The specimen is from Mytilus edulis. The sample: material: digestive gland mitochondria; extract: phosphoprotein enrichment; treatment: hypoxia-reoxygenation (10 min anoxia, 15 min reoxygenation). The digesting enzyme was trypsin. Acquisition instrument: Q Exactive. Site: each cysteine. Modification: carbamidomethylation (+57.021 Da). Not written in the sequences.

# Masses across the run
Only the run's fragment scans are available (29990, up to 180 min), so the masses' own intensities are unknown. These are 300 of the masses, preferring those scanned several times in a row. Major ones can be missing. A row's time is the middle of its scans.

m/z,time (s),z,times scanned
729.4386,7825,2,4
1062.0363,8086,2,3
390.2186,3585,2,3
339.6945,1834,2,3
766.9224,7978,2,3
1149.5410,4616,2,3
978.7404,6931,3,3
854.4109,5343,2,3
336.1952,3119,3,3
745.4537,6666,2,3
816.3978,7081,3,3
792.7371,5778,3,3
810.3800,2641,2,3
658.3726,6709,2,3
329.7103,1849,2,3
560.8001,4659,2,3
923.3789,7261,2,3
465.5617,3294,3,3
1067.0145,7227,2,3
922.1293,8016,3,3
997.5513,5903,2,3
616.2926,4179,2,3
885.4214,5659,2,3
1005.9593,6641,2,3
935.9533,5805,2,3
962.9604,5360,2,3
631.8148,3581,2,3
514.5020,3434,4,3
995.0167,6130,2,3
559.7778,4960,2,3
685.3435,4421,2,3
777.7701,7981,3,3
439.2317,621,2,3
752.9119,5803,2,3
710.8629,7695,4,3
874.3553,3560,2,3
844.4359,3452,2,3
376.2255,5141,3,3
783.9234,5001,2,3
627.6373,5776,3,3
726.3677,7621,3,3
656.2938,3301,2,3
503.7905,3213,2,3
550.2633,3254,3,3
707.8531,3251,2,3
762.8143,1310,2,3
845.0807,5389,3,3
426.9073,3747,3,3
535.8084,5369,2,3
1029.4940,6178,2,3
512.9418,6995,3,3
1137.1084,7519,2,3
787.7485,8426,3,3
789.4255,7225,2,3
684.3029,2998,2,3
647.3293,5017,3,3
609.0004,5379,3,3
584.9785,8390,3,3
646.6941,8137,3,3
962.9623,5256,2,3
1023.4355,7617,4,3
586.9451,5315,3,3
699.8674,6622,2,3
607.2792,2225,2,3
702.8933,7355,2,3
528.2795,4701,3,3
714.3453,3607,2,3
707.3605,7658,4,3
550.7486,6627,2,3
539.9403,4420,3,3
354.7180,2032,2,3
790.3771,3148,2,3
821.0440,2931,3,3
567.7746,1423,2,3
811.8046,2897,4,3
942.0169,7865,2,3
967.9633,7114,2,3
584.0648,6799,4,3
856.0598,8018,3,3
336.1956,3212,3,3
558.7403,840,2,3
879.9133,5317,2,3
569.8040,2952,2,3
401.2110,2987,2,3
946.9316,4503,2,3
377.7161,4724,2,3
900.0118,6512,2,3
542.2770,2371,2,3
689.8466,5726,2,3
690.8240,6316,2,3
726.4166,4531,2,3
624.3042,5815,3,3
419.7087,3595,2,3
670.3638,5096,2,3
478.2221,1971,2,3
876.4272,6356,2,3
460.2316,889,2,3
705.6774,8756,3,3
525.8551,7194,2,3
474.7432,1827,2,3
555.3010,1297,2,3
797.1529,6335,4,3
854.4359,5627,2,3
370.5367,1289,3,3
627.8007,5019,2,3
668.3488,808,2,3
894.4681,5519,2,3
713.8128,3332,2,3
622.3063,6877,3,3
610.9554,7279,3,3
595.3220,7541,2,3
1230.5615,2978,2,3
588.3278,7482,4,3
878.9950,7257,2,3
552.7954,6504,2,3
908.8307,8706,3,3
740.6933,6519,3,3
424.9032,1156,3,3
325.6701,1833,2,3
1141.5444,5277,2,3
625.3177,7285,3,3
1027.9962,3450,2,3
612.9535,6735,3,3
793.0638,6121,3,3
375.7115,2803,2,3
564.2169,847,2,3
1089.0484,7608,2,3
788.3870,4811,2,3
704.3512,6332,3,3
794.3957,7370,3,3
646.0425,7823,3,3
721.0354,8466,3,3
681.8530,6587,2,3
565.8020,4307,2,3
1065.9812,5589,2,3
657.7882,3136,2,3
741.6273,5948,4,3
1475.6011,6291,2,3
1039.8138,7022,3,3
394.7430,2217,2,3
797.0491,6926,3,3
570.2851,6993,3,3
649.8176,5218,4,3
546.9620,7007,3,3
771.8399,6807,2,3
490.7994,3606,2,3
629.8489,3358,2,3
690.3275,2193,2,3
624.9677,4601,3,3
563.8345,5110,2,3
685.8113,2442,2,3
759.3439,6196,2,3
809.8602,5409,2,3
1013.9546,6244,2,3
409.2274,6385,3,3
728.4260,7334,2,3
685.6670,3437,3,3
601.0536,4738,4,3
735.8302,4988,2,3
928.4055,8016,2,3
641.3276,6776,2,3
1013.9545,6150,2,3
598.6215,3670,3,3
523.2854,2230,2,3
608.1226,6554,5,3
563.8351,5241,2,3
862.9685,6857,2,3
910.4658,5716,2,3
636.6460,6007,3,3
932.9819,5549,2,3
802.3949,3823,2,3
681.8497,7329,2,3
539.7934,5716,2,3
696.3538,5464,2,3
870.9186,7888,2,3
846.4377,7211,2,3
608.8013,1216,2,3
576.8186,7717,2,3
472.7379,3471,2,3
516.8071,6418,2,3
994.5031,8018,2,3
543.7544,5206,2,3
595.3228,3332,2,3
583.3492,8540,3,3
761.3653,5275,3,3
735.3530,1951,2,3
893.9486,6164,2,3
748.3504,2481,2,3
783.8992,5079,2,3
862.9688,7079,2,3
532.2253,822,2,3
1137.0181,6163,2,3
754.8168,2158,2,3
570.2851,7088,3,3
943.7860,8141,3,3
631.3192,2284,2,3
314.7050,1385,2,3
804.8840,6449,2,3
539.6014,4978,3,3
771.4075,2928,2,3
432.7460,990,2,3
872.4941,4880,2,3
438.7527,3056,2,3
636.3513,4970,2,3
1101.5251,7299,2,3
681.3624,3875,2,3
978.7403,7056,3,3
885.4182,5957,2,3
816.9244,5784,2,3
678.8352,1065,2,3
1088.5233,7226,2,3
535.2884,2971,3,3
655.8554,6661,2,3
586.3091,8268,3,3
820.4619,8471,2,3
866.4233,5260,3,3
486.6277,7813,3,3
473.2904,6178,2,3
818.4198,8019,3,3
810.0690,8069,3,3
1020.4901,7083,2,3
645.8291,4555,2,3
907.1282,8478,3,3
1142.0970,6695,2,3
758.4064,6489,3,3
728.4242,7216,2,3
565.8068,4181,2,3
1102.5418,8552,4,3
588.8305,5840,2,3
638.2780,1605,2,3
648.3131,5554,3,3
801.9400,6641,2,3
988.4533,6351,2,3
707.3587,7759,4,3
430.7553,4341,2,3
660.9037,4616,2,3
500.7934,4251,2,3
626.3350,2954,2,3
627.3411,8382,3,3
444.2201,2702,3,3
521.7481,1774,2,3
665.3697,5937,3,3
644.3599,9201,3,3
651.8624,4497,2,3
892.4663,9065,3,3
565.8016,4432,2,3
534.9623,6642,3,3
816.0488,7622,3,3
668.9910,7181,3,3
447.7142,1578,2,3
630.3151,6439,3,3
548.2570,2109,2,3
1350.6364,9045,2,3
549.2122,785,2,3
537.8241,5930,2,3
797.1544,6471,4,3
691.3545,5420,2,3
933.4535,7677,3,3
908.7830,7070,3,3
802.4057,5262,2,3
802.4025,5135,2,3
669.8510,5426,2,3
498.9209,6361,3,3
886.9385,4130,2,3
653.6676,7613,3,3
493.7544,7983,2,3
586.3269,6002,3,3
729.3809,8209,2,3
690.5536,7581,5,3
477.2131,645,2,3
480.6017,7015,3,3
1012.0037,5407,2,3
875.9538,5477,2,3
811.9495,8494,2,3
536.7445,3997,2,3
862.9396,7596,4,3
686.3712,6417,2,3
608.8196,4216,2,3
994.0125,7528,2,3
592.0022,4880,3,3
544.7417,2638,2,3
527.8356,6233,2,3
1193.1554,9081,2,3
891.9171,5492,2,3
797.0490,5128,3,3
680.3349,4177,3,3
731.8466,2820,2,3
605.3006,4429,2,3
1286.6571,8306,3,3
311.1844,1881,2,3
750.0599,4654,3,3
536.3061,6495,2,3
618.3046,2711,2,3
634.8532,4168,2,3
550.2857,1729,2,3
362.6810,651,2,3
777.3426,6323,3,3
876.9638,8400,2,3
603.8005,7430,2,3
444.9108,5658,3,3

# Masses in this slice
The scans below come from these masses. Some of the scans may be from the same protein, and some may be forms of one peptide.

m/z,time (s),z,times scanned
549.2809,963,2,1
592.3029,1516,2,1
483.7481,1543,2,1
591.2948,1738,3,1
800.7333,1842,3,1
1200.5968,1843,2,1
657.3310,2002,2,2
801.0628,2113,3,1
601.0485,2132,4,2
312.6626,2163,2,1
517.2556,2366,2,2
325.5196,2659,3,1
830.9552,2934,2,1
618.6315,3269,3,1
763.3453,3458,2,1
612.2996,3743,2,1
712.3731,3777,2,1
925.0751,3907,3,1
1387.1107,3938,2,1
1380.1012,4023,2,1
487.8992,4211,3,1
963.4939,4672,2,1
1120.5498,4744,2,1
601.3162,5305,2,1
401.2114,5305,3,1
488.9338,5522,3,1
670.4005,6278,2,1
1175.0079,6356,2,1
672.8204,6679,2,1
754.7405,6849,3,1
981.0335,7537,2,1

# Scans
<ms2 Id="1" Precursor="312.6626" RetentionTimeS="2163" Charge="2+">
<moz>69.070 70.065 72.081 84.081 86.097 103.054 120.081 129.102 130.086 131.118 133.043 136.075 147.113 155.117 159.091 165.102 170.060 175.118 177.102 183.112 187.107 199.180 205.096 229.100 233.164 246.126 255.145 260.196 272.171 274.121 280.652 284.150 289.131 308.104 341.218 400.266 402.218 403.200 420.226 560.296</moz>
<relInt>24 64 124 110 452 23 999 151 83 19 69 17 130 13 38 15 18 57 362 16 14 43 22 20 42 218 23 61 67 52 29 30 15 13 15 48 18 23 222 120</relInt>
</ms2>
Peptide call: no peptide assigned

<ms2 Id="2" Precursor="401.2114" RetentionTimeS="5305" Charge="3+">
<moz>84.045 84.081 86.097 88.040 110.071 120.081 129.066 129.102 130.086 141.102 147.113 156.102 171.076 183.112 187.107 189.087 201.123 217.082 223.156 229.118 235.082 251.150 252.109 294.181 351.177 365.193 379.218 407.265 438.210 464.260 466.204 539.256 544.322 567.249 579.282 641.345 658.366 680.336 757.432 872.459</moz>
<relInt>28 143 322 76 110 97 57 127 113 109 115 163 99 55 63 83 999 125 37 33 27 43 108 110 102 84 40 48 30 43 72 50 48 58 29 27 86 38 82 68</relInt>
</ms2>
Peptide call: DITDVNHIFK (confidence 99%)
Protein: STX7 (MEDL_2461, A0A8S3PSF1)
Ions assigned:
147.11  y1
294.18  y2
407.27  y3
544.32  y4
658.37  y5
757.43  y6
379.22  y6++
872.46  y7
229.12  b2
129.10  y1-H2O
130.09  y1-NH3
641.35  y5-NH3
88.04  a1
201.12  a2
189.09  int(TD-CO)
217.08  int(TD)
223.16  int(HI-CO)
251.15  int(HI)
252.11  int(NH)
351.18  int(VNH)
365.19  int(NHI)
464.26  int(VNHI)
466.20  int(DVNH)
84.08  imm(K-NH3)
86.10  imm(L/I)
110.07  imm(H)
120.08  imm(F)

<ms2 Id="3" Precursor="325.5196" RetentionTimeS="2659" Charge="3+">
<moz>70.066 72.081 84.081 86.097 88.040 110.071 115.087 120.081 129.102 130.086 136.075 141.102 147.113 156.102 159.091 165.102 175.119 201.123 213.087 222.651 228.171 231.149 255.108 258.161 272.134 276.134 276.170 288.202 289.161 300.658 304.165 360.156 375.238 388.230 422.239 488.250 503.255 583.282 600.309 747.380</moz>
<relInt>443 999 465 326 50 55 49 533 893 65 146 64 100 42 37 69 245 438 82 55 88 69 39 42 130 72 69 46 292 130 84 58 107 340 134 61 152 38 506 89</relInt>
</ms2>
Peptide call: VKFPDVNR (confidence 99%)
Protein: Amine oxidase (MEDL_41478, A0A8S3TAR4)
Ions assigned:
175.12  y1
289.16  y2
388.23  y3
503.26  y4
600.31  y5
300.66  y5++
747.38  y6
228.17  b2
375.24  b3
272.13  y2-NH3
583.28  y5-NH3
213.09  int(PD)
276.17  int(KF)
360.16  int(FPD)
488.25  int(KFPD)
70.07  imm(P)
72.08  imm(V)
84.08  imm(K-NH3)
88.04  imm(D)
120.08  imm(F)

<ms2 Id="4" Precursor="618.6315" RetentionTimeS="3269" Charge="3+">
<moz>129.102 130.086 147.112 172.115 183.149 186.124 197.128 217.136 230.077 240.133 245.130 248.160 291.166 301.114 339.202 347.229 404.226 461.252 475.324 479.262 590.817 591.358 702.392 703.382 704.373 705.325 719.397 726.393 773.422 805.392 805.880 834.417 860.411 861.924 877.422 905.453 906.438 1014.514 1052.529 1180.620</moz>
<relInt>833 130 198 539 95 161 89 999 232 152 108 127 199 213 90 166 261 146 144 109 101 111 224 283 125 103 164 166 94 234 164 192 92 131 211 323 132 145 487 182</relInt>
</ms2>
Peptide call: MINDAEKFADEDKTVK (confidence 90%)
Protein: HSPA5 (MEDL_40066, A0A8S3T5E1)
Ions assigned:
147.11  y1
347.23  y3
475.32  y4
719.40  y6
834.42  y7
905.45  y8
1052.53  y9
1180.62  y10
590.82  y10++
805.39  y14++
861.92  y15++
245.13  b2
129.10  y1-H2O
130.09  y1-NH3
217.14  a2
230.08  int(ND)
301.11  int(NDA)

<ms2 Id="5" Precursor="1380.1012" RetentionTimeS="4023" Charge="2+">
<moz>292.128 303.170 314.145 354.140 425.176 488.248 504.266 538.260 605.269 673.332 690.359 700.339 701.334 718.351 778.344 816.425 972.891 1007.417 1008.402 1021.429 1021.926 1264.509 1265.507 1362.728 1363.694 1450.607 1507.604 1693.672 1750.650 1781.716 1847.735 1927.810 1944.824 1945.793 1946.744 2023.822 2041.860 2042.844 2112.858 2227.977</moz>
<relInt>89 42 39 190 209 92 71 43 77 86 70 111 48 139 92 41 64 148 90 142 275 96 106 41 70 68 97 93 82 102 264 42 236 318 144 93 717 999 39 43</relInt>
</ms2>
Peptide call: IYQGAGGAPPPGGEGGEGGDEEGSEKDEL (confidence 90%)
Protein: HSPA5 (MEDL_40066, A0A8S3T5E1)
Ions assigned:
504.27  y4
1264.51  y12
1450.61  y14
1507.60  y15
1693.67  y17
1847.74  y19
1944.82  y20
972.89  y20++
2041.86  y21
1021.43  y21++
2112.86  y22
718.35  b8
2023.82  y21-H2O
700.34  b8-H2O
701.33  b8-NH3
690.36  a8
314.15  int(QGAG)
1021.93  y21++ isotope
1265.51  y12 isotope

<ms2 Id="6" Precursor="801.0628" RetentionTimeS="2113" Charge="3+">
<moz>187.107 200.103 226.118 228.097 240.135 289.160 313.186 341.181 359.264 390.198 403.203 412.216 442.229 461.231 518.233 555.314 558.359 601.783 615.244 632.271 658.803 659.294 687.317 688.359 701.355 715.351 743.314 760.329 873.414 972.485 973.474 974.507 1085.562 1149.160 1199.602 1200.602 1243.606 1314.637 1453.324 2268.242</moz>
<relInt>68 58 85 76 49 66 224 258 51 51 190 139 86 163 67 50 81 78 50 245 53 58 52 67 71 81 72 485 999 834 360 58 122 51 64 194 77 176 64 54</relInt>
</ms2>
Peptide call: VSAEDKGTGNKN(+0.98)NIVIQNDNNR (confidence 85%) / VSAEDKGTGNKNN(+0.98)IVIQNDNNR (confidence 10%)
Protein: HSPA5 (MEDL_40066, A0A8S3T5E1)
Ions assigned for the leading candidate:
289.16  y2
403.20  y3
518.23  y4
632.27  y5
760.33  y6
873.41  y7
972.49  y8
1085.56  y9
1199.60  y10
1314.64  y11
187.11  b2
601.78  b12++
658.80  b13++
715.35  b14++
615.24  y5-NH3
240.14  b3-H2O
442.23  int(N(+0.98)NIV)

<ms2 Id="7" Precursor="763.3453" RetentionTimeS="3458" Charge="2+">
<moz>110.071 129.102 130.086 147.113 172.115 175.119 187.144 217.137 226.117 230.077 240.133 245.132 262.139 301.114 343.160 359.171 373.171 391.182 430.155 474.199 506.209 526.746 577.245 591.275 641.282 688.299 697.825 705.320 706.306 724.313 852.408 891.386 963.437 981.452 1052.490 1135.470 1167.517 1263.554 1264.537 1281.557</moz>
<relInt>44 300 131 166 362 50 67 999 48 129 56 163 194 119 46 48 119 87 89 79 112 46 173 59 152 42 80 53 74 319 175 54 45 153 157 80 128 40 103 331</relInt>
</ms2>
Relative to scan 4, the neutral mass is about 328.20 Da lighter. Recurring here: scan 4's b2 and y1. Moved by the same mass, divided by the ion's charge: that scan's y7 to 506.21 (y4 here), y8 to 577.25 (y5 here), y10 to 852.41 (y7 here), y14++ to 641.28 (y11++ here), y15++ to 697.83 (y12++ here).
Peptide call: MINDAEKFADEDK (confidence 99%)
Protein: HSPA5 (MEDL_40066, A0A8S3T5E1)
Ions assigned:
147.11  y1
262.14  y2
391.18  y3
506.21  y4
577.25  y5
724.31  y6
852.41  y7
981.45  y8
1052.49  y9
526.75  y9++
1167.52  y10
1281.56  y11
641.28  y11++
697.83  y12++
245.13  b2
359.17  b3
474.20  b4
129.10  y1-H2O
130.09  y1-NH3
373.17  y3-H2O
706.31  y6-H2O
963.44  y8-H2O
1263.55  y11-H2O
217.14  a2
230.08  int(ND)
301.11  int(NDA)
343.16  int(IND)
430.16  int(NDAE)

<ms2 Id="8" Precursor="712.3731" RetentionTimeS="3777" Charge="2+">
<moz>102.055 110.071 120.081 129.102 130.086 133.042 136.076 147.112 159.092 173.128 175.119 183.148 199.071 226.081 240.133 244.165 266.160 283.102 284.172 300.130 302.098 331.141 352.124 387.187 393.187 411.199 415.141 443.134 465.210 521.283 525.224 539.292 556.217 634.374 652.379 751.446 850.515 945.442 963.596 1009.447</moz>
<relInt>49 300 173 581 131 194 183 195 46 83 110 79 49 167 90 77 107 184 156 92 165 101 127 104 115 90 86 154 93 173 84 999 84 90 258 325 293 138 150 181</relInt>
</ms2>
Peptide call: ENGCLVVLPGTHK (confidence 99%)
Protein: phytanoyl-CoA dioxygenase (MEDL_56476, A0A8S3UQ27)
Ions assigned:
147.11  y1
284.17  y2
539.29  y5
652.38  y6
751.45  y7
850.52  y8
963.60  y9
129.10  y1-H2O
130.09  y1-NH3
266.16  y2-H2O
521.28  y5-H2O
634.37  y6-H2O
226.08  b2-H2O
283.10  b3-H2O
443.13  b4-H2O
556.22  b5-H2O
102.06  a1
331.14  int(GCL)
393.19  int(PGTH)
110.07  imm(H)
133.04  imm(C(cam))

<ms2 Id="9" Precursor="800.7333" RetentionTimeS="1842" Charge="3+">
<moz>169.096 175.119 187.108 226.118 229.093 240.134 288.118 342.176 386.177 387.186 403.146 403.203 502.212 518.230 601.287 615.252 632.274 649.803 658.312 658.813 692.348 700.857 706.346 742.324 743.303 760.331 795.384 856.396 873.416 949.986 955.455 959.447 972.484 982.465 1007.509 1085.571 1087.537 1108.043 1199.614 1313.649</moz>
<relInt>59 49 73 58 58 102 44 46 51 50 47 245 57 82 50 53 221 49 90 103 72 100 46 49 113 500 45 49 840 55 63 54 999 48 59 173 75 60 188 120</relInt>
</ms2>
Against scan 6, the neutral mass is about 0.99 Da lighter. The peaks in common include that scan's y3, y4, y5, y6, y7, y8, y9 and y10. Shifted by that mass, divided by the ion's charge: scan 6's b12++ to 601.29, b13++ to 658.31, y11 to 1313.65.
Peptide call: VSAEDKGTGNKNNIVIQNDNNR (confidence 99%)
Protein: HSPA5 (MEDL_40066, A0A8S3T5E1)
Ions assigned:
175.12  y1
403.20  y3
518.23  y4
632.27  y5
760.33  y6
873.42  y7
972.48  y8
1085.57  y9
1199.61  y10
1313.65  y11
949.99  y17++
1007.51  y18++
187.11  b2
387.19  b4
502.21  b5
959.45  b10
1087.54  b11
601.29  b12++
658.31  b13++
386.18  y3-NH3
615.25  y5-NH3
742.32  y6-H2O
743.30  y6-NH3
856.40  y7-NH3
955.46  y8-NH3
169.10  b2-H2O
240.13  b3-H2O
649.80  b13-NH3++
706.35  b14-NH3++
229.09  int(NN)
288.12  int(SAE)
342.18  int(NNI)
403.15  int(SAED)
658.81  b13++ isotope

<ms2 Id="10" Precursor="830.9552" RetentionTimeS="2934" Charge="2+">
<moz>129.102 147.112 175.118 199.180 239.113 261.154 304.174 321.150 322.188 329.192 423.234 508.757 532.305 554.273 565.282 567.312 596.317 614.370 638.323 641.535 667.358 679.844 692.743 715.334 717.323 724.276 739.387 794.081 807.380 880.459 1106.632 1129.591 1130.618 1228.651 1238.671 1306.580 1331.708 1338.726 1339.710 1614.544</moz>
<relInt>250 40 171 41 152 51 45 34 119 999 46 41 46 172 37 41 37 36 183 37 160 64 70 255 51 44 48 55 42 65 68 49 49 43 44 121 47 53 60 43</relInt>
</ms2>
Peptide call: AIHTMLINKPPDPGR at M+1 (confidence 99%)
Protein: phytanoyl-CoA dioxygenase (MEDL_56476, A0A8S3UQ27)
Ions assigned:
175.12  y1
329.19  y3
638.32  y6
880.46  y8
1106.63  y10
1338.73  y12
322.19  b3
423.23  b4
554.27  b5
667.36  b6
1331.71  b12
304.17  b3-H2O
239.11  int(HT)

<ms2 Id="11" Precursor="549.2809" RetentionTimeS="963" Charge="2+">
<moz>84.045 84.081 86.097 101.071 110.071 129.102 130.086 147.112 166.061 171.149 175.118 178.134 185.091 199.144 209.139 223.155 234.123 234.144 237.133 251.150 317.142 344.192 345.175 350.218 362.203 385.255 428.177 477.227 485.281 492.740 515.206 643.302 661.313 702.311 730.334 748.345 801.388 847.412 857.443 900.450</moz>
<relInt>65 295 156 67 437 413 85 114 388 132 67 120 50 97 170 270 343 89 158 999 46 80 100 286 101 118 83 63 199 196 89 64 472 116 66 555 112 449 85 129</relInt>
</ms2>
Peptide call: LHVSPSDQSK (confidence 99%)
Protein: STX7 (MEDL_2461, A0A8S3PSF1)
Ions assigned:
147.11  y1
234.14  y2
362.20  y3
477.23  y4
661.31  y6
748.35  y7
847.41  y8
492.74  y9++
251.15  b2
350.22  b3
129.10  y1-H2O
130.09  y1-NH3
344.19  y3-H2O
345.18  y3-NH3
643.30  y6-H2O
730.33  y7-H2O
223.16  a2
185.09  int(SP)
209.14  int(HV-CO)
237.13  int(HV)
428.18  int(PSDQ)
515.21  int(PSDQS)
84.05  imm(Q-NH3)
84.08  imm(K-NH3)
86.10  imm(L/I)
101.07  imm(Q)
110.07  imm(H)

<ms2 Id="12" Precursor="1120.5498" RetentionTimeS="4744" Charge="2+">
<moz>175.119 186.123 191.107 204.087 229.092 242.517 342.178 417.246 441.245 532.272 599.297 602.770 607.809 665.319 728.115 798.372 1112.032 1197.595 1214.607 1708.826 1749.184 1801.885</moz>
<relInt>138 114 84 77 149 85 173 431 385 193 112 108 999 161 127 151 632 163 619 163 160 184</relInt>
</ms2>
Peptide call: NNIVIQNDN(+0.98)NRLSPDDIER (confidence 90%)
Protein: HSPA5 (MEDL_40066, A0A8S3T5E1)
Ions assigned:
175.12  y1
417.25  y3
532.27  y4
1214.61  y10
607.81  y10++
665.32  y11++
229.09  b2
342.18  b3
441.25  b4
1708.83  b15
1197.60  y10-NH3
599.30  y10-NH3++
1112.03  p-NH3++

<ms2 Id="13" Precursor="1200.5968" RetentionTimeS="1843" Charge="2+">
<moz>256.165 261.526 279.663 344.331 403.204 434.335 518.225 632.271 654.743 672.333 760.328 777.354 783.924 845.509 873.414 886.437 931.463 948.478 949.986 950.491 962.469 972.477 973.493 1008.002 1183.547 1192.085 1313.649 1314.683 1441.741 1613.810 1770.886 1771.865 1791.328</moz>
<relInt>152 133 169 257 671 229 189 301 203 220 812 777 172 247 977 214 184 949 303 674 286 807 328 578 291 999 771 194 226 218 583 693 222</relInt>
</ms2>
Same neutral mass as scan 9, at another charge and at about the same time. Recurring here: that scan's y3, y4, y5, y6, y7, y8, y11 and y17++.
Peptide call: VSAEDKGTGNKNNIVIQNDNNR (confidence 90%)
Protein: HSPA5 (MEDL_40066, A0A8S3T5E1)
Ions assigned:
403.20  y3
518.23  y4
632.27  y5
760.33  y6
873.41  y7
972.48  y8
1313.65  y11
1441.74  y12
1770.89  y16
949.99  y17++
1192.09  p-NH3++
950.49  y17++ isotope

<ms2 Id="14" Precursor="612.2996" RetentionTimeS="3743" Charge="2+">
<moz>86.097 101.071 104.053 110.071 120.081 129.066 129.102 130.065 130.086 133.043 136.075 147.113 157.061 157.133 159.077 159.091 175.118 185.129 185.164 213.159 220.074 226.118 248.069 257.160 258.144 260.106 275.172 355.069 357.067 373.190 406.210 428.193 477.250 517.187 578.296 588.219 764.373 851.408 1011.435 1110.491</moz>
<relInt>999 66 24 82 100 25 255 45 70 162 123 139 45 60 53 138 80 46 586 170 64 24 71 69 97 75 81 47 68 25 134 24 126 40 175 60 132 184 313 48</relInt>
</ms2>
Peptide call: IVCSWTAMQK (confidence 99%)
Protein: phytanoyl-CoA dioxygenase (MEDL_56476, A0A8S3UQ27)
Ions assigned:
147.11  y1
275.17  y2
406.21  y3
477.25  y4
578.30  y5
764.37  y6
851.41  y7
1011.44  y8
1110.49  y9
213.16  b2
373.19  b3
129.10  y1-H2O
130.09  y1-NH3
257.16  y2-H2O
258.14  y2-NH3
185.16  a2
220.07  int(CS-CO)
248.07  int(CS)
260.11  int(VC)
86.10  imm(L/I)
101.07  imm(Q)
104.05  imm(M)
133.04  imm(C(cam))
159.09  imm(W)

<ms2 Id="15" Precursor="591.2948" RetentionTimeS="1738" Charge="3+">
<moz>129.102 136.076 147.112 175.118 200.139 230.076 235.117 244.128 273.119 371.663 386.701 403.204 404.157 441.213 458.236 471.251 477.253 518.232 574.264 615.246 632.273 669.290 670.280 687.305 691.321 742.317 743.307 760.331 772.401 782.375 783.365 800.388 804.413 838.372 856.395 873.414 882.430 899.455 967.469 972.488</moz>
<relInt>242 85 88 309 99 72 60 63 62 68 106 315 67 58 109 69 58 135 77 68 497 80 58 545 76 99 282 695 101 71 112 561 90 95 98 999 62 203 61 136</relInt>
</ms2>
Peptide call: GTGNKNN(+0.98)IVIQNDNNR (confidence 45%) / GTGNKN(+0.98)NIVIQNDNNR (confidence 35%) / GTGN(+0.98)KNNIVIQNDNNR (confidence 15%)
Protein: HSPA5 (MEDL_40066, A0A8S3T5E1)
Ions assigned for the leading candidate:
175.12  y1
403.20  y3
518.23  y4
632.27  y5
760.33  y6
873.41  y7
972.49  y8
458.24  b5
687.31  b7
800.39  b8
899.46  b9
615.25  y5-NH3
742.32  y6-H2O
743.31  y6-NH3
371.66  y6-H2O++
856.40  y7-NH3
441.21  b5-NH3
669.29  b7-H2O
670.28  b7-NH3
782.38  b8-H2O
783.37  b8-NH3
882.43  b9-NH3
230.08  int(NN(+0.98))
273.12  int(TGN)

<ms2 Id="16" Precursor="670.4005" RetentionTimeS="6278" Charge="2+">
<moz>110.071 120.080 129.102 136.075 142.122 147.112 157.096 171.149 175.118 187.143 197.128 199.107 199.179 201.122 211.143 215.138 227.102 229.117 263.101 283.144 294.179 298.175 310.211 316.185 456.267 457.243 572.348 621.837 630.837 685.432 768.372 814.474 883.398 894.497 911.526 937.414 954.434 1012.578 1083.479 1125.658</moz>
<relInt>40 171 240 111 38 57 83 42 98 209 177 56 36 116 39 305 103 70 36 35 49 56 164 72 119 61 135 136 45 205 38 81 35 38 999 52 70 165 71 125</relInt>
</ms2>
Peptide call: ITLTPEIGLNLR (confidence 99%)
Protein: Major vault protein (MEDL_12087, A0A8S3QQT6)
Ions assigned:
175.12  y1
572.35  y5
685.43  y6
814.47  y7
911.53  y8
456.27  y8++
1012.58  y9
1125.66  y10
215.14  b2
894.50  y8-NH3
197.13  b2-H2O
310.21  b3-H2O
187.14  a2
199.11  int(TP)
227.10  int(PE)
298.18  int(TLT-H2O)
316.19  int(TLT)

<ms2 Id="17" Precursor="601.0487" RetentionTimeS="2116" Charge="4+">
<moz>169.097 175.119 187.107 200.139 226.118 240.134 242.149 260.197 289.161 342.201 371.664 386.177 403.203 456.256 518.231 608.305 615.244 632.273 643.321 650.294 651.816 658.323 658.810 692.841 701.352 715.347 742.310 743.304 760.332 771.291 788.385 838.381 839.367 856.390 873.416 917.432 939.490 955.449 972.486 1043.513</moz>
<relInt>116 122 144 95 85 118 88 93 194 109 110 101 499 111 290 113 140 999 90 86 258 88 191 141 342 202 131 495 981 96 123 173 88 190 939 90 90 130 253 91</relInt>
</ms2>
Peptide call: VSAEDKGTGNKN(+0.98)NIVIQNDNNR (confidence 35%) / VSAEDKGTGN(+0.98)KNNIVIQNDNNR (confidence 30%) / VSAEDKGTGNKNN(+0.98)IVIQNDNNR (confidence 25%)
Protein: HSPA5 (MEDL_40066, A0A8S3T5E1)
Ions assigned for the leading candidate:
175.12  y1
289.16  y2
403.20  y3
518.23  y4
632.27  y5
760.33  y6
873.42  y7
972.49  y8
187.11  b2
658.81  b13++
715.35  b14++
386.18  y3-NH3
615.24  y5-NH3
743.30  y6-NH3
371.66  y6-H2O++
856.39  y7-NH3
955.45  y8-NH3
169.10  b2-H2O
240.13  b3-H2O
650.29  b13-NH3++
242.15  int(IQ)

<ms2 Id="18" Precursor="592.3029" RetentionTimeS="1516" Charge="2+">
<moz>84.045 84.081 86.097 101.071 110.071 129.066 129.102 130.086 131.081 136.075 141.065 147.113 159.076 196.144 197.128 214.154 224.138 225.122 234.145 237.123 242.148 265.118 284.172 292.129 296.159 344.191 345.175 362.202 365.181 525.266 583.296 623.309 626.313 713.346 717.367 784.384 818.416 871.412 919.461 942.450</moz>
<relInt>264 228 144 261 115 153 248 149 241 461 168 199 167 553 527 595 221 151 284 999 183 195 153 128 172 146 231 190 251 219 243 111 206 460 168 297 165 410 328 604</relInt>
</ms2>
Peptide call: QLASASTYQSK (confidence 99%)
Protein: STX7 (MEDL_2461, A0A8S3PSF1)
Ions assigned:
147.11  y1
234.15  y2
362.20  y3
525.27  y4
626.31  y5
713.35  y6
784.38  y7
871.41  y8
942.45  y9
242.15  b2
129.10  y1-H2O
130.09  y1-NH3
344.19  y3-H2O
345.18  y3-NH3
224.14  b2-H2O
225.12  b2-NH3
296.16  b3-NH3
101.07  a1
214.15  a2
583.30  p-H2O++
131.08  int(AS-CO)
141.07  int(AS-H2O)
159.08  int(AS)
237.12  int(TY-CO)
265.12  int(TY)
292.13  int(YQ)
84.05  imm(Q-NH3)
84.08  imm(K-NH3)
86.10  imm(L/I)
136.08  imm(Y)

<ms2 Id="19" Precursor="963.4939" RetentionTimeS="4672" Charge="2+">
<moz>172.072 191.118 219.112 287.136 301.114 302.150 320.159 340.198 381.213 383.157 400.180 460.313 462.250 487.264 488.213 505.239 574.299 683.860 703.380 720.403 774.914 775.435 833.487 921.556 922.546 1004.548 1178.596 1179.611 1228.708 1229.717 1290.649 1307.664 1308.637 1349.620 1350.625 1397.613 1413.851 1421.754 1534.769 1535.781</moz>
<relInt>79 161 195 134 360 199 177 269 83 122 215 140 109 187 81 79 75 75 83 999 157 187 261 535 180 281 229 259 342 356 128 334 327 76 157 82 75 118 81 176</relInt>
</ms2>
Peptide call: FATANIETEDIPNKFSK at M+1 (confidence 99%)
Protein: Amine oxidase (MEDL_41478, A0A8S3TAR4)
Ions assigned:
381.21  y3
720.40  y6
833.49  y7
1178.60  y10
1534.77  y13
219.11  b2
320.16  b3
505.24  b5
703.38  y6-NH3
302.15  b3-H2O
488.21  b5-NH3
191.12  a2
287.14  int(TAN)
340.20  int(PNK)
487.26  int(PNKF)
574.30  int(PNKFS)
1535.78  y13 isotope

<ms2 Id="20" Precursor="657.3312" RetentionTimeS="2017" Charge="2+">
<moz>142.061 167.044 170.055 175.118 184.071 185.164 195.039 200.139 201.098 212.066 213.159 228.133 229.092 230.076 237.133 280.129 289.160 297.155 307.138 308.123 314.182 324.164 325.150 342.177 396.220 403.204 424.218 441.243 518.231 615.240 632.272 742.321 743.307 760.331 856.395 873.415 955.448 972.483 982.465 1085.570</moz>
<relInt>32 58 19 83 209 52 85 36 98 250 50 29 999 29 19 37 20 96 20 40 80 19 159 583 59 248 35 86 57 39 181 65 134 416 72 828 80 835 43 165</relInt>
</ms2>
Relative to scan 9, the neutral mass is about 1086.53 Da lighter. Recurring here: scan 9's y1, y3, y4, y5, y6, y7, y8 and y9.
Peptide call: NNIVIQNDNNR (confidence 99%)
Protein: HSPA5 (MEDL_40066, A0A8S3T5E1)
Ions assigned:
175.12  y1
289.16  y2
403.20  y3
518.23  y4
632.27  y5
760.33  y6
873.42  y7
972.48  y8
1085.57  y9
229.09  b2
342.18  b3
441.24  b4
615.24  y5-NH3
742.32  y6-H2O
743.31  y6-NH3
856.40  y7-NH3
955.45  y8-NH3
212.07  b2-NH3
324.16  b3-H2O
325.15  b3-NH3
424.22  b4-NH3
201.10  a2
314.18  a3
185.16  int(IV-CO)
200.14  int(NI-CO)
213.16  int(IV)
228.13  int(NI)
230.08  int(ND)

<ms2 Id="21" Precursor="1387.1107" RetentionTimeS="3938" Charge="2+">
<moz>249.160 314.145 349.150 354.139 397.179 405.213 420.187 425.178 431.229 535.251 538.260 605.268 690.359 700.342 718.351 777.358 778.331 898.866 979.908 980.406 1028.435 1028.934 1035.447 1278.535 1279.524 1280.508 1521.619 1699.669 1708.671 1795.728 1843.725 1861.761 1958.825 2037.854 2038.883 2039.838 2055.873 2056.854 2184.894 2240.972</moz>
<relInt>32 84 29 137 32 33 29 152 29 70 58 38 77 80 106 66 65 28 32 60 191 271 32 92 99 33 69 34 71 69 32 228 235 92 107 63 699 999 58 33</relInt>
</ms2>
Peptide call: no confident match

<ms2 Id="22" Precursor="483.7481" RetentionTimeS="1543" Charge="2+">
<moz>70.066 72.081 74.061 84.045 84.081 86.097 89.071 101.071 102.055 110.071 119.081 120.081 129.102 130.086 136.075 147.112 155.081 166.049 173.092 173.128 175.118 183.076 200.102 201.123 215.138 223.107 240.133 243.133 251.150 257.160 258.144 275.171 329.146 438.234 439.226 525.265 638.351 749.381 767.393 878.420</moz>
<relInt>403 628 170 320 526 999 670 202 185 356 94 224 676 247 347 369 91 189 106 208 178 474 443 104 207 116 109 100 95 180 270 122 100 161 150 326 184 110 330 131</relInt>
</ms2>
Peptide call: AQELSYQK (confidence 99%)
Protein: Major vault protein (MEDL_12087, A0A8S3QQT6)
Ions assigned:
147.11  y1
275.17  y2
438.23  y3
525.27  y4
638.35  y5
767.39  y6
200.10  b2
329.15  b3
129.10  y1-H2O
130.09  y1-NH3
257.16  y2-H2O
258.14  y2-NH3
749.38  y6-H2O
878.42  y7-NH3
439.23  y7-H2O++
183.08  b2-NH3
173.13  int(LS-CO)
201.12  int(LS)
215.14  int(EL-CO)
243.13  int(EL)
84.05  imm(E-H2O)
84.08  imm(K-NH3)
86.10  imm(L/I)
101.07  imm(Q)
102.06  imm(E)
136.08  imm(Y)

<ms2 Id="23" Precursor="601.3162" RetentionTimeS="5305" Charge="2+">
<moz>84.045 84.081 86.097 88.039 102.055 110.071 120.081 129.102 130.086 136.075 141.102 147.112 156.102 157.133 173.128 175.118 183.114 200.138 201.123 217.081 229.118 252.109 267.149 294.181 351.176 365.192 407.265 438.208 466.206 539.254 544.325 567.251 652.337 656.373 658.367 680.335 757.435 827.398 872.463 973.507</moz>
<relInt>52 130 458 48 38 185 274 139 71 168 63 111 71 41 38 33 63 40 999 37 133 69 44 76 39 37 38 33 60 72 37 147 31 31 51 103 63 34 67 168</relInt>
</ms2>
The same neutral mass as scan 2, at another charge and at about the same time. The peaks in common include that scan's b2, y1, y2, y3, y4, y5, y6 and y7.
Peptide call: DITDVNHIFK (confidence 99%)
Protein: STX7 (MEDL_2461, A0A8S3PSF1)
Ions assigned:
147.11  y1
294.18  y2
407.27  y3
544.33  y4
658.37  y5
757.44  y6
872.46  y7
973.51  y8
229.12  b2
129.10  y1-H2O
130.09  y1-NH3
88.04  a1
201.12  a2
217.08  int(TD)
252.11  int(NH)
351.18  int(VNH)
365.19  int(NHI)
466.21  int(DVNH)
84.08  imm(K-NH3)
86.10  imm(L/I)
110.07  imm(H)
120.08  imm(F)

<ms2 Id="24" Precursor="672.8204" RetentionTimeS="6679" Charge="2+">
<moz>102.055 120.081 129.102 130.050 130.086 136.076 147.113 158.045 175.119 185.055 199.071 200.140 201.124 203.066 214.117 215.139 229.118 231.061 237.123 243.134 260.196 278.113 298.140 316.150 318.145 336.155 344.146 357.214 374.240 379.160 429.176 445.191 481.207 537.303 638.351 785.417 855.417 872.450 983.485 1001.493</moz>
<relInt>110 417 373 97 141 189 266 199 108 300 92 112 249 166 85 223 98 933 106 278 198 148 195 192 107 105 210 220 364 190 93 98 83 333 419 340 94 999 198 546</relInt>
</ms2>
Peptide call: N(+0.98)DLESFTYNLK (confidence 98%)
Protein: HSPA5 (MEDL_40066, A0A8S3T5E1)
Ions assigned:
147.11  y1
260.20  y2
374.24  y3
537.30  y4
638.35  y5
785.42  y6
872.45  y7
1001.49  y8
231.06  b2
344.15  b3
129.10  y1-H2O
130.09  y1-NH3
357.21  y3-NH3
855.42  y7-NH3
983.49  y8-H2O
203.07  a2
316.15  a3
201.12  int(DL-CO)
215.14  int(LE-CO)
229.12  int(DL)
243.13  int(LE)
278.11  int(YN)
318.15  int(SFT-H2O)
336.16  int(SFT)
379.16  int(TYN)
445.19  int(DLES)
102.06  imm(E)
120.08  imm(F)
136.08  imm(Y)

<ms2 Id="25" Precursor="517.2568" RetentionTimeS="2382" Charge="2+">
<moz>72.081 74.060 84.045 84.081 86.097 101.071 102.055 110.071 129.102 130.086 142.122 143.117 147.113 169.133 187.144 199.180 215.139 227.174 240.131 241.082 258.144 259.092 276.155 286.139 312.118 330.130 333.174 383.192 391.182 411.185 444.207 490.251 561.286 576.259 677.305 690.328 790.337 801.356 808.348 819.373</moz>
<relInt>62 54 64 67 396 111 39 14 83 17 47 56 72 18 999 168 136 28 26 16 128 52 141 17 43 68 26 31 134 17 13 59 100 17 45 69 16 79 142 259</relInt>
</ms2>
Peptide call: TIEEAVDEK (confidence 99%)
Protein: HSPA5 (MEDL_40066, A0A8S3T5E1)
Ions assigned:
147.11  y1
276.16  y2
391.18  y3
490.25  y4
561.29  y5
690.33  y6
819.37  y7
215.14  b2
129.10  y1-H2O
130.09  y1-NH3
258.14  y2-H2O
801.36  y7-H2O
74.06  a1
187.14  a2
241.08  int(EE-H2O)
259.09  int(EE)
286.14  int(AVD)
312.12  int(EEA-H2O)
330.13  int(EEA)
72.08  imm(V)
84.05  imm(E-H2O)
84.08  imm(K-NH3)
86.10  imm(L/I)
102.06  imm(E)

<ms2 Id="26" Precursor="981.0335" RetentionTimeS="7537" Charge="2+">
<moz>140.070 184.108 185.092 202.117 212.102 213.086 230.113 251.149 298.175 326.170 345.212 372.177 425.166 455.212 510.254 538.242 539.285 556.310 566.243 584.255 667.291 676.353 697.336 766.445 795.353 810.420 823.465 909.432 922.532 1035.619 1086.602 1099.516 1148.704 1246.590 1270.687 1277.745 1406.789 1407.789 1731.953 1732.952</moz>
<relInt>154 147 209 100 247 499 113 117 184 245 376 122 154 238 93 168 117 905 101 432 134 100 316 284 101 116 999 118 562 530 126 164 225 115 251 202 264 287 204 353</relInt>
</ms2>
Peptide call: QTPDIEEIIVGPLPNPTK (confidence 99%)
Protein: Amine oxidase (MEDL_41478, A0A8S3TAR4)
Ions assigned:
345.21  y3
556.31  y5
766.45  y7
823.47  y8
922.53  y9
1035.62  y10
1148.70  y11
1277.75  y12
1406.79  y13
1731.95  y16
230.11  b2
539.29  y5-NH3
212.10  b2-H2O
213.09  b2-NH3
425.17  b4-NH3
667.29  b6-NH3
795.35  b7-H2O
202.12  a2
326.17  int(PDI)
372.18  int(IEE)
455.21  int(PDIE)
584.26  int(PDIEE)
697.34  int(PDIEEI)
1407.79  y13 isotope
1732.95  y16 isotope

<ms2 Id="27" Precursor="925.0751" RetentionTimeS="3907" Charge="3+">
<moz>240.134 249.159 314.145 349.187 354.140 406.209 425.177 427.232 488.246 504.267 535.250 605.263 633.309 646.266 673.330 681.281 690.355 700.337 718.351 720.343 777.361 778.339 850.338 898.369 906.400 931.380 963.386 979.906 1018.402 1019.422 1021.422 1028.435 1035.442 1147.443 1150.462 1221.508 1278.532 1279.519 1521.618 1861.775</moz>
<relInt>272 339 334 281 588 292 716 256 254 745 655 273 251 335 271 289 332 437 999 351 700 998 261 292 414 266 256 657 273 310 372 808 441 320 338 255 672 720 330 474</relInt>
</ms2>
Peptide call: unknown

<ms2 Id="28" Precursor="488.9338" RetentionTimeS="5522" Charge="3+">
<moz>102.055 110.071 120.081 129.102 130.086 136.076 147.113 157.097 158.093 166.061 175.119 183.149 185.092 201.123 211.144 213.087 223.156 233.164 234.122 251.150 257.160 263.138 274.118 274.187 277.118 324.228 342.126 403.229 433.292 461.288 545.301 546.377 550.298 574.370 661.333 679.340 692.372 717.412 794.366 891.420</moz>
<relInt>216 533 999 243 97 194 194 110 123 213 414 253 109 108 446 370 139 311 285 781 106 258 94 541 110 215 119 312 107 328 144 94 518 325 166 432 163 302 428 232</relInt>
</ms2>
Peptide call: LHPLLPDEFEVR (confidence 99%)
Protein: Peroxidase (MEDL_67225, A0A8S3VDB9)
Ions assigned:
175.12  y1
274.19  y2
403.23  y3
550.30  y4
679.34  y5
794.37  y6
891.42  y7
251.15  b2
461.29  b4
574.37  b5
158.09  y1-NH3
257.16  y2-NH3
661.33  y5-H2O
223.16  a2
433.29  a4
546.38  a5
183.15  int(PL-CO)
185.09  int(PD-CO)
211.14  int(PL)
213.09  int(PD)
277.12  int(EF)
324.23  int(PLL)
342.13  int(PDE)
102.06  imm(E)
110.07  imm(H)
120.08  imm(F)

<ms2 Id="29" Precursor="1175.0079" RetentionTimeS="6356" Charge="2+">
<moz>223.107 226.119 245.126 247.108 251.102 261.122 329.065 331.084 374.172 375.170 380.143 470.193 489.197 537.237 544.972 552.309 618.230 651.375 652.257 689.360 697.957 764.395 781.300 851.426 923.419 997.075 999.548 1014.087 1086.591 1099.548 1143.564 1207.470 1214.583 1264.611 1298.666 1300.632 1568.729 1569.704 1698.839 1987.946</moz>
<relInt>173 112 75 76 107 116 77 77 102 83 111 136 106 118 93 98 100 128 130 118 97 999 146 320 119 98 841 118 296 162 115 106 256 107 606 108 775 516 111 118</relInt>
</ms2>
Peptide call: YPFEDEPQEDFTSPGFSQTK (confidence 90%)
Protein: STX7 (MEDL_2461, A0A8S3PSF1)
Ions assigned:
764.40  y7
851.43  y8
1099.55  y10
1214.58  y11
1568.73  y14
261.12  b2
537.24  b4
652.26  b5
781.30  b6
374.17  int(PFE)
489.20  int(PFED)

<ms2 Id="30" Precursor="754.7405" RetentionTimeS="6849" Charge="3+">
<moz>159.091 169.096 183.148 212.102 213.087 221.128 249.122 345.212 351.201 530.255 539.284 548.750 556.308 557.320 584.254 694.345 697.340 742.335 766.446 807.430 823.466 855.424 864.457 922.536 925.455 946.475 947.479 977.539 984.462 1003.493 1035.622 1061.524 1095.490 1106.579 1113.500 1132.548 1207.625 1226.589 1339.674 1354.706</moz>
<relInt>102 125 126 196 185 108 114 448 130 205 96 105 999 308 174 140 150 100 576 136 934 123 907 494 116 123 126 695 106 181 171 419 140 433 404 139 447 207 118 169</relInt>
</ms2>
Peptide call: GDKQTPDIEEIIVGPLPNPTK at M+1 (confidence 99%)
Protein: Amine oxidase (MEDL_41478, A0A8S3TAR4)
Ions assigned:
345.21  y3
556.31  y5
766.45  y7
823.47  y8
922.54  y9
1035.62  y10
530.26  b5
742.34  b7
855.42  b8
984.46  b9
1113.50  b10
1226.59  b11
1339.67  b12
221.13  y4-H2O++
539.28  y5-NH3
1095.49  b10-H2O
212.10  int(PN)
213.09  int(PD)
584.25  int(PDIEE)
697.34  int(PDIEEI)

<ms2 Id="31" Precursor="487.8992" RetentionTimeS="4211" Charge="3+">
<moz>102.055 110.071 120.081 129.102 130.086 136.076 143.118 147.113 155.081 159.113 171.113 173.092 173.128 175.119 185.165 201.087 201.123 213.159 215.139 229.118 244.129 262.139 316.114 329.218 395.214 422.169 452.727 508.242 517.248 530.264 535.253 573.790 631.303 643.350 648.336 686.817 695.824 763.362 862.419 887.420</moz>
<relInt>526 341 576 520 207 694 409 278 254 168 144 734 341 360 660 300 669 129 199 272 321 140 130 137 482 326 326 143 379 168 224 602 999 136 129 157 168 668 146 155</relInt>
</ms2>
Peptide call: AEDLEDELSRER (confidence 99%)
Protein: Formin-like protein 1,Formin-like protein 2,Formin-like protein,Formin-like protein 3 (MEDL_46548, A0A8S3TRM0)
Ions assigned:
175.12  y1
395.21  y6++
452.73  y7++
517.25  y8++
573.79  y9++
631.30  y10++
695.82  y11++
201.09  b2
316.11  b3
530.26  y4-NH3
643.35  y5-NH3
887.42  y7-NH3
508.24  y8-H2O++
686.82  y11-H2O++
173.09  a2
102.06  imm(E)

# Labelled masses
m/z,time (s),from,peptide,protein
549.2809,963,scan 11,LHVSPSDQSK,STX7 (A0A8S3PSF1)
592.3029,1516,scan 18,QLASASTYQSK,STX7 (A0A8S3PSF1)
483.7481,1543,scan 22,AQELSYQK,Major vault protein (A0A8S3QQT6)
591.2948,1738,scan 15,GTGNKNN(+0.98)IVIQNDNNR (site uncertain),HSPA5 (A0A8S3T5E1)
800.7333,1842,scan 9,VSAEDKGTGNKNNIVIQNDNNR,HSPA5 (A0A8S3T5E1)
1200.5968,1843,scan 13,VSAEDKGTGNKNNIVIQNDNNR,HSPA5 (A0A8S3T5E1)
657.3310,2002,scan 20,NNIVIQNDNNR,HSPA5 (A0A8S3T5E1)
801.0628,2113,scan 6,VSAEDKGTGNKN(+0.98)NIVIQNDNNR (site uncertain),HSPA5 (A0A8S3T5E1)
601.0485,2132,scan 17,VSAEDKGTGNKN(+0.98)NIVIQNDNNR (site uncertain),HSPA5 (A0A8S3T5E1)
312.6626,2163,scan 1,unassigned,-
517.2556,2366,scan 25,TIEEAVDEK,HSPA5 (A0A8S3T5E1)
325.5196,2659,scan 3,VKFPDVNR,Amine oxidase (A0A8S3TAR4)
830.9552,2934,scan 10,AIHTMLINKPPDPGR at M+1,phytanoyl-CoA dioxygenase (A0A8S3UQ27)
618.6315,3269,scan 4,MINDAEKFADEDKTVK,HSPA5 (A0A8S3T5E1)
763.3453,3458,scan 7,MINDAEKFADEDK,HSPA5 (A0A8S3T5E1)
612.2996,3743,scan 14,IVCSWTAMQK,phytanoyl-CoA dioxygenase (A0A8S3UQ27)
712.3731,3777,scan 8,ENGCLVVLPGTHK,phytanoyl-CoA dioxygenase (A0A8S3UQ27)
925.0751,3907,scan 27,unassigned,-
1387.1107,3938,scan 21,unassigned,-
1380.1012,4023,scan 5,IYQGAGGAPPPGGEGGEGGDEEGSEKDEL,HSPA5 (A0A8S3T5E1)
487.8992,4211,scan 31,AEDLEDELSRER,"Formin-like protein 1,Formin-like protein 2,Formin-like protein,Formin-like protein 3 (A0A8S3TRM0)"
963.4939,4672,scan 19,FATANIETEDIPNKFSK at M+1,Amine oxidase (A0A8S3TAR4)
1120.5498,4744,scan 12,NNIVIQNDN(+0.98)NRLSPDDIER,HSPA5 (A0A8S3T5E1)
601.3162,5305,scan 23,DITDVNHIFK,STX7 (A0A8S3PSF1)
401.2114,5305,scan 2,DITDVNHIFK,STX7 (A0A8S3PSF1)
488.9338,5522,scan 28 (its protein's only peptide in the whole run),LHPLLPDEFEVR,Peroxidase (A0A8S3VDB9) (rests on one peptide)
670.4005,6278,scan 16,ITLTPEIGLNLR,Major vault protein (A0A8S3QQT6)
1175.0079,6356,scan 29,YPFEDEPQEDFTSPGFSQTK,STX7 (A0A8S3PSF1)
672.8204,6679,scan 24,N(+0.98)DLESFTYNLK,HSPA5 (A0A8S3T5E1)
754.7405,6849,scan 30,GDKQTPDIEEIIVGPLPNPTK at M+1,Amine oxidase (A0A8S3TAR4)
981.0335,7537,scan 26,QTPDIEEIIVGPLPNPTK,Amine oxidase (A0A8S3TAR4)

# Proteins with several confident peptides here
- Scans 2, 11, 18, 23 and 29: 4 peptides of STX7 (MEDL_2461, A0A8S3PSF1). These scans cover residues 295-304, 350-369, 396-405 and 438-448 of its 495 residues.
- Scans 3, 19, 26 and 30: 4 peptides of Amine oxidase (MEDL_41478, A0A8S3TAR4). These scans cover residues 4-24, 163-170 and 419-435 of its 663 residues.
- Scans 4, 5, 6, 7, 9, 12, 13, 15, 17, 20, 24 and 25: 9 peptides of HSPA5 (MEDL_40066, A0A8S3T5E1). These scans cover residues 528-573, 580-590, 610-618 and 651-679 of its 679 residues.
- Scans 8, 10 and 14: 3 peptides of phytanoyl-CoA dioxygenase (MEDL_56476, A0A8S3UQ27). These scans cover residues 53-67, 89-98 and 102-114 of its 236 residues.
- Scans 16 and 22: 2 peptides of Major vault protein (MEDL_12087, A0A8S3QQT6). These scans cover residues 958-969 and 1477-1484 of its 1565 residues.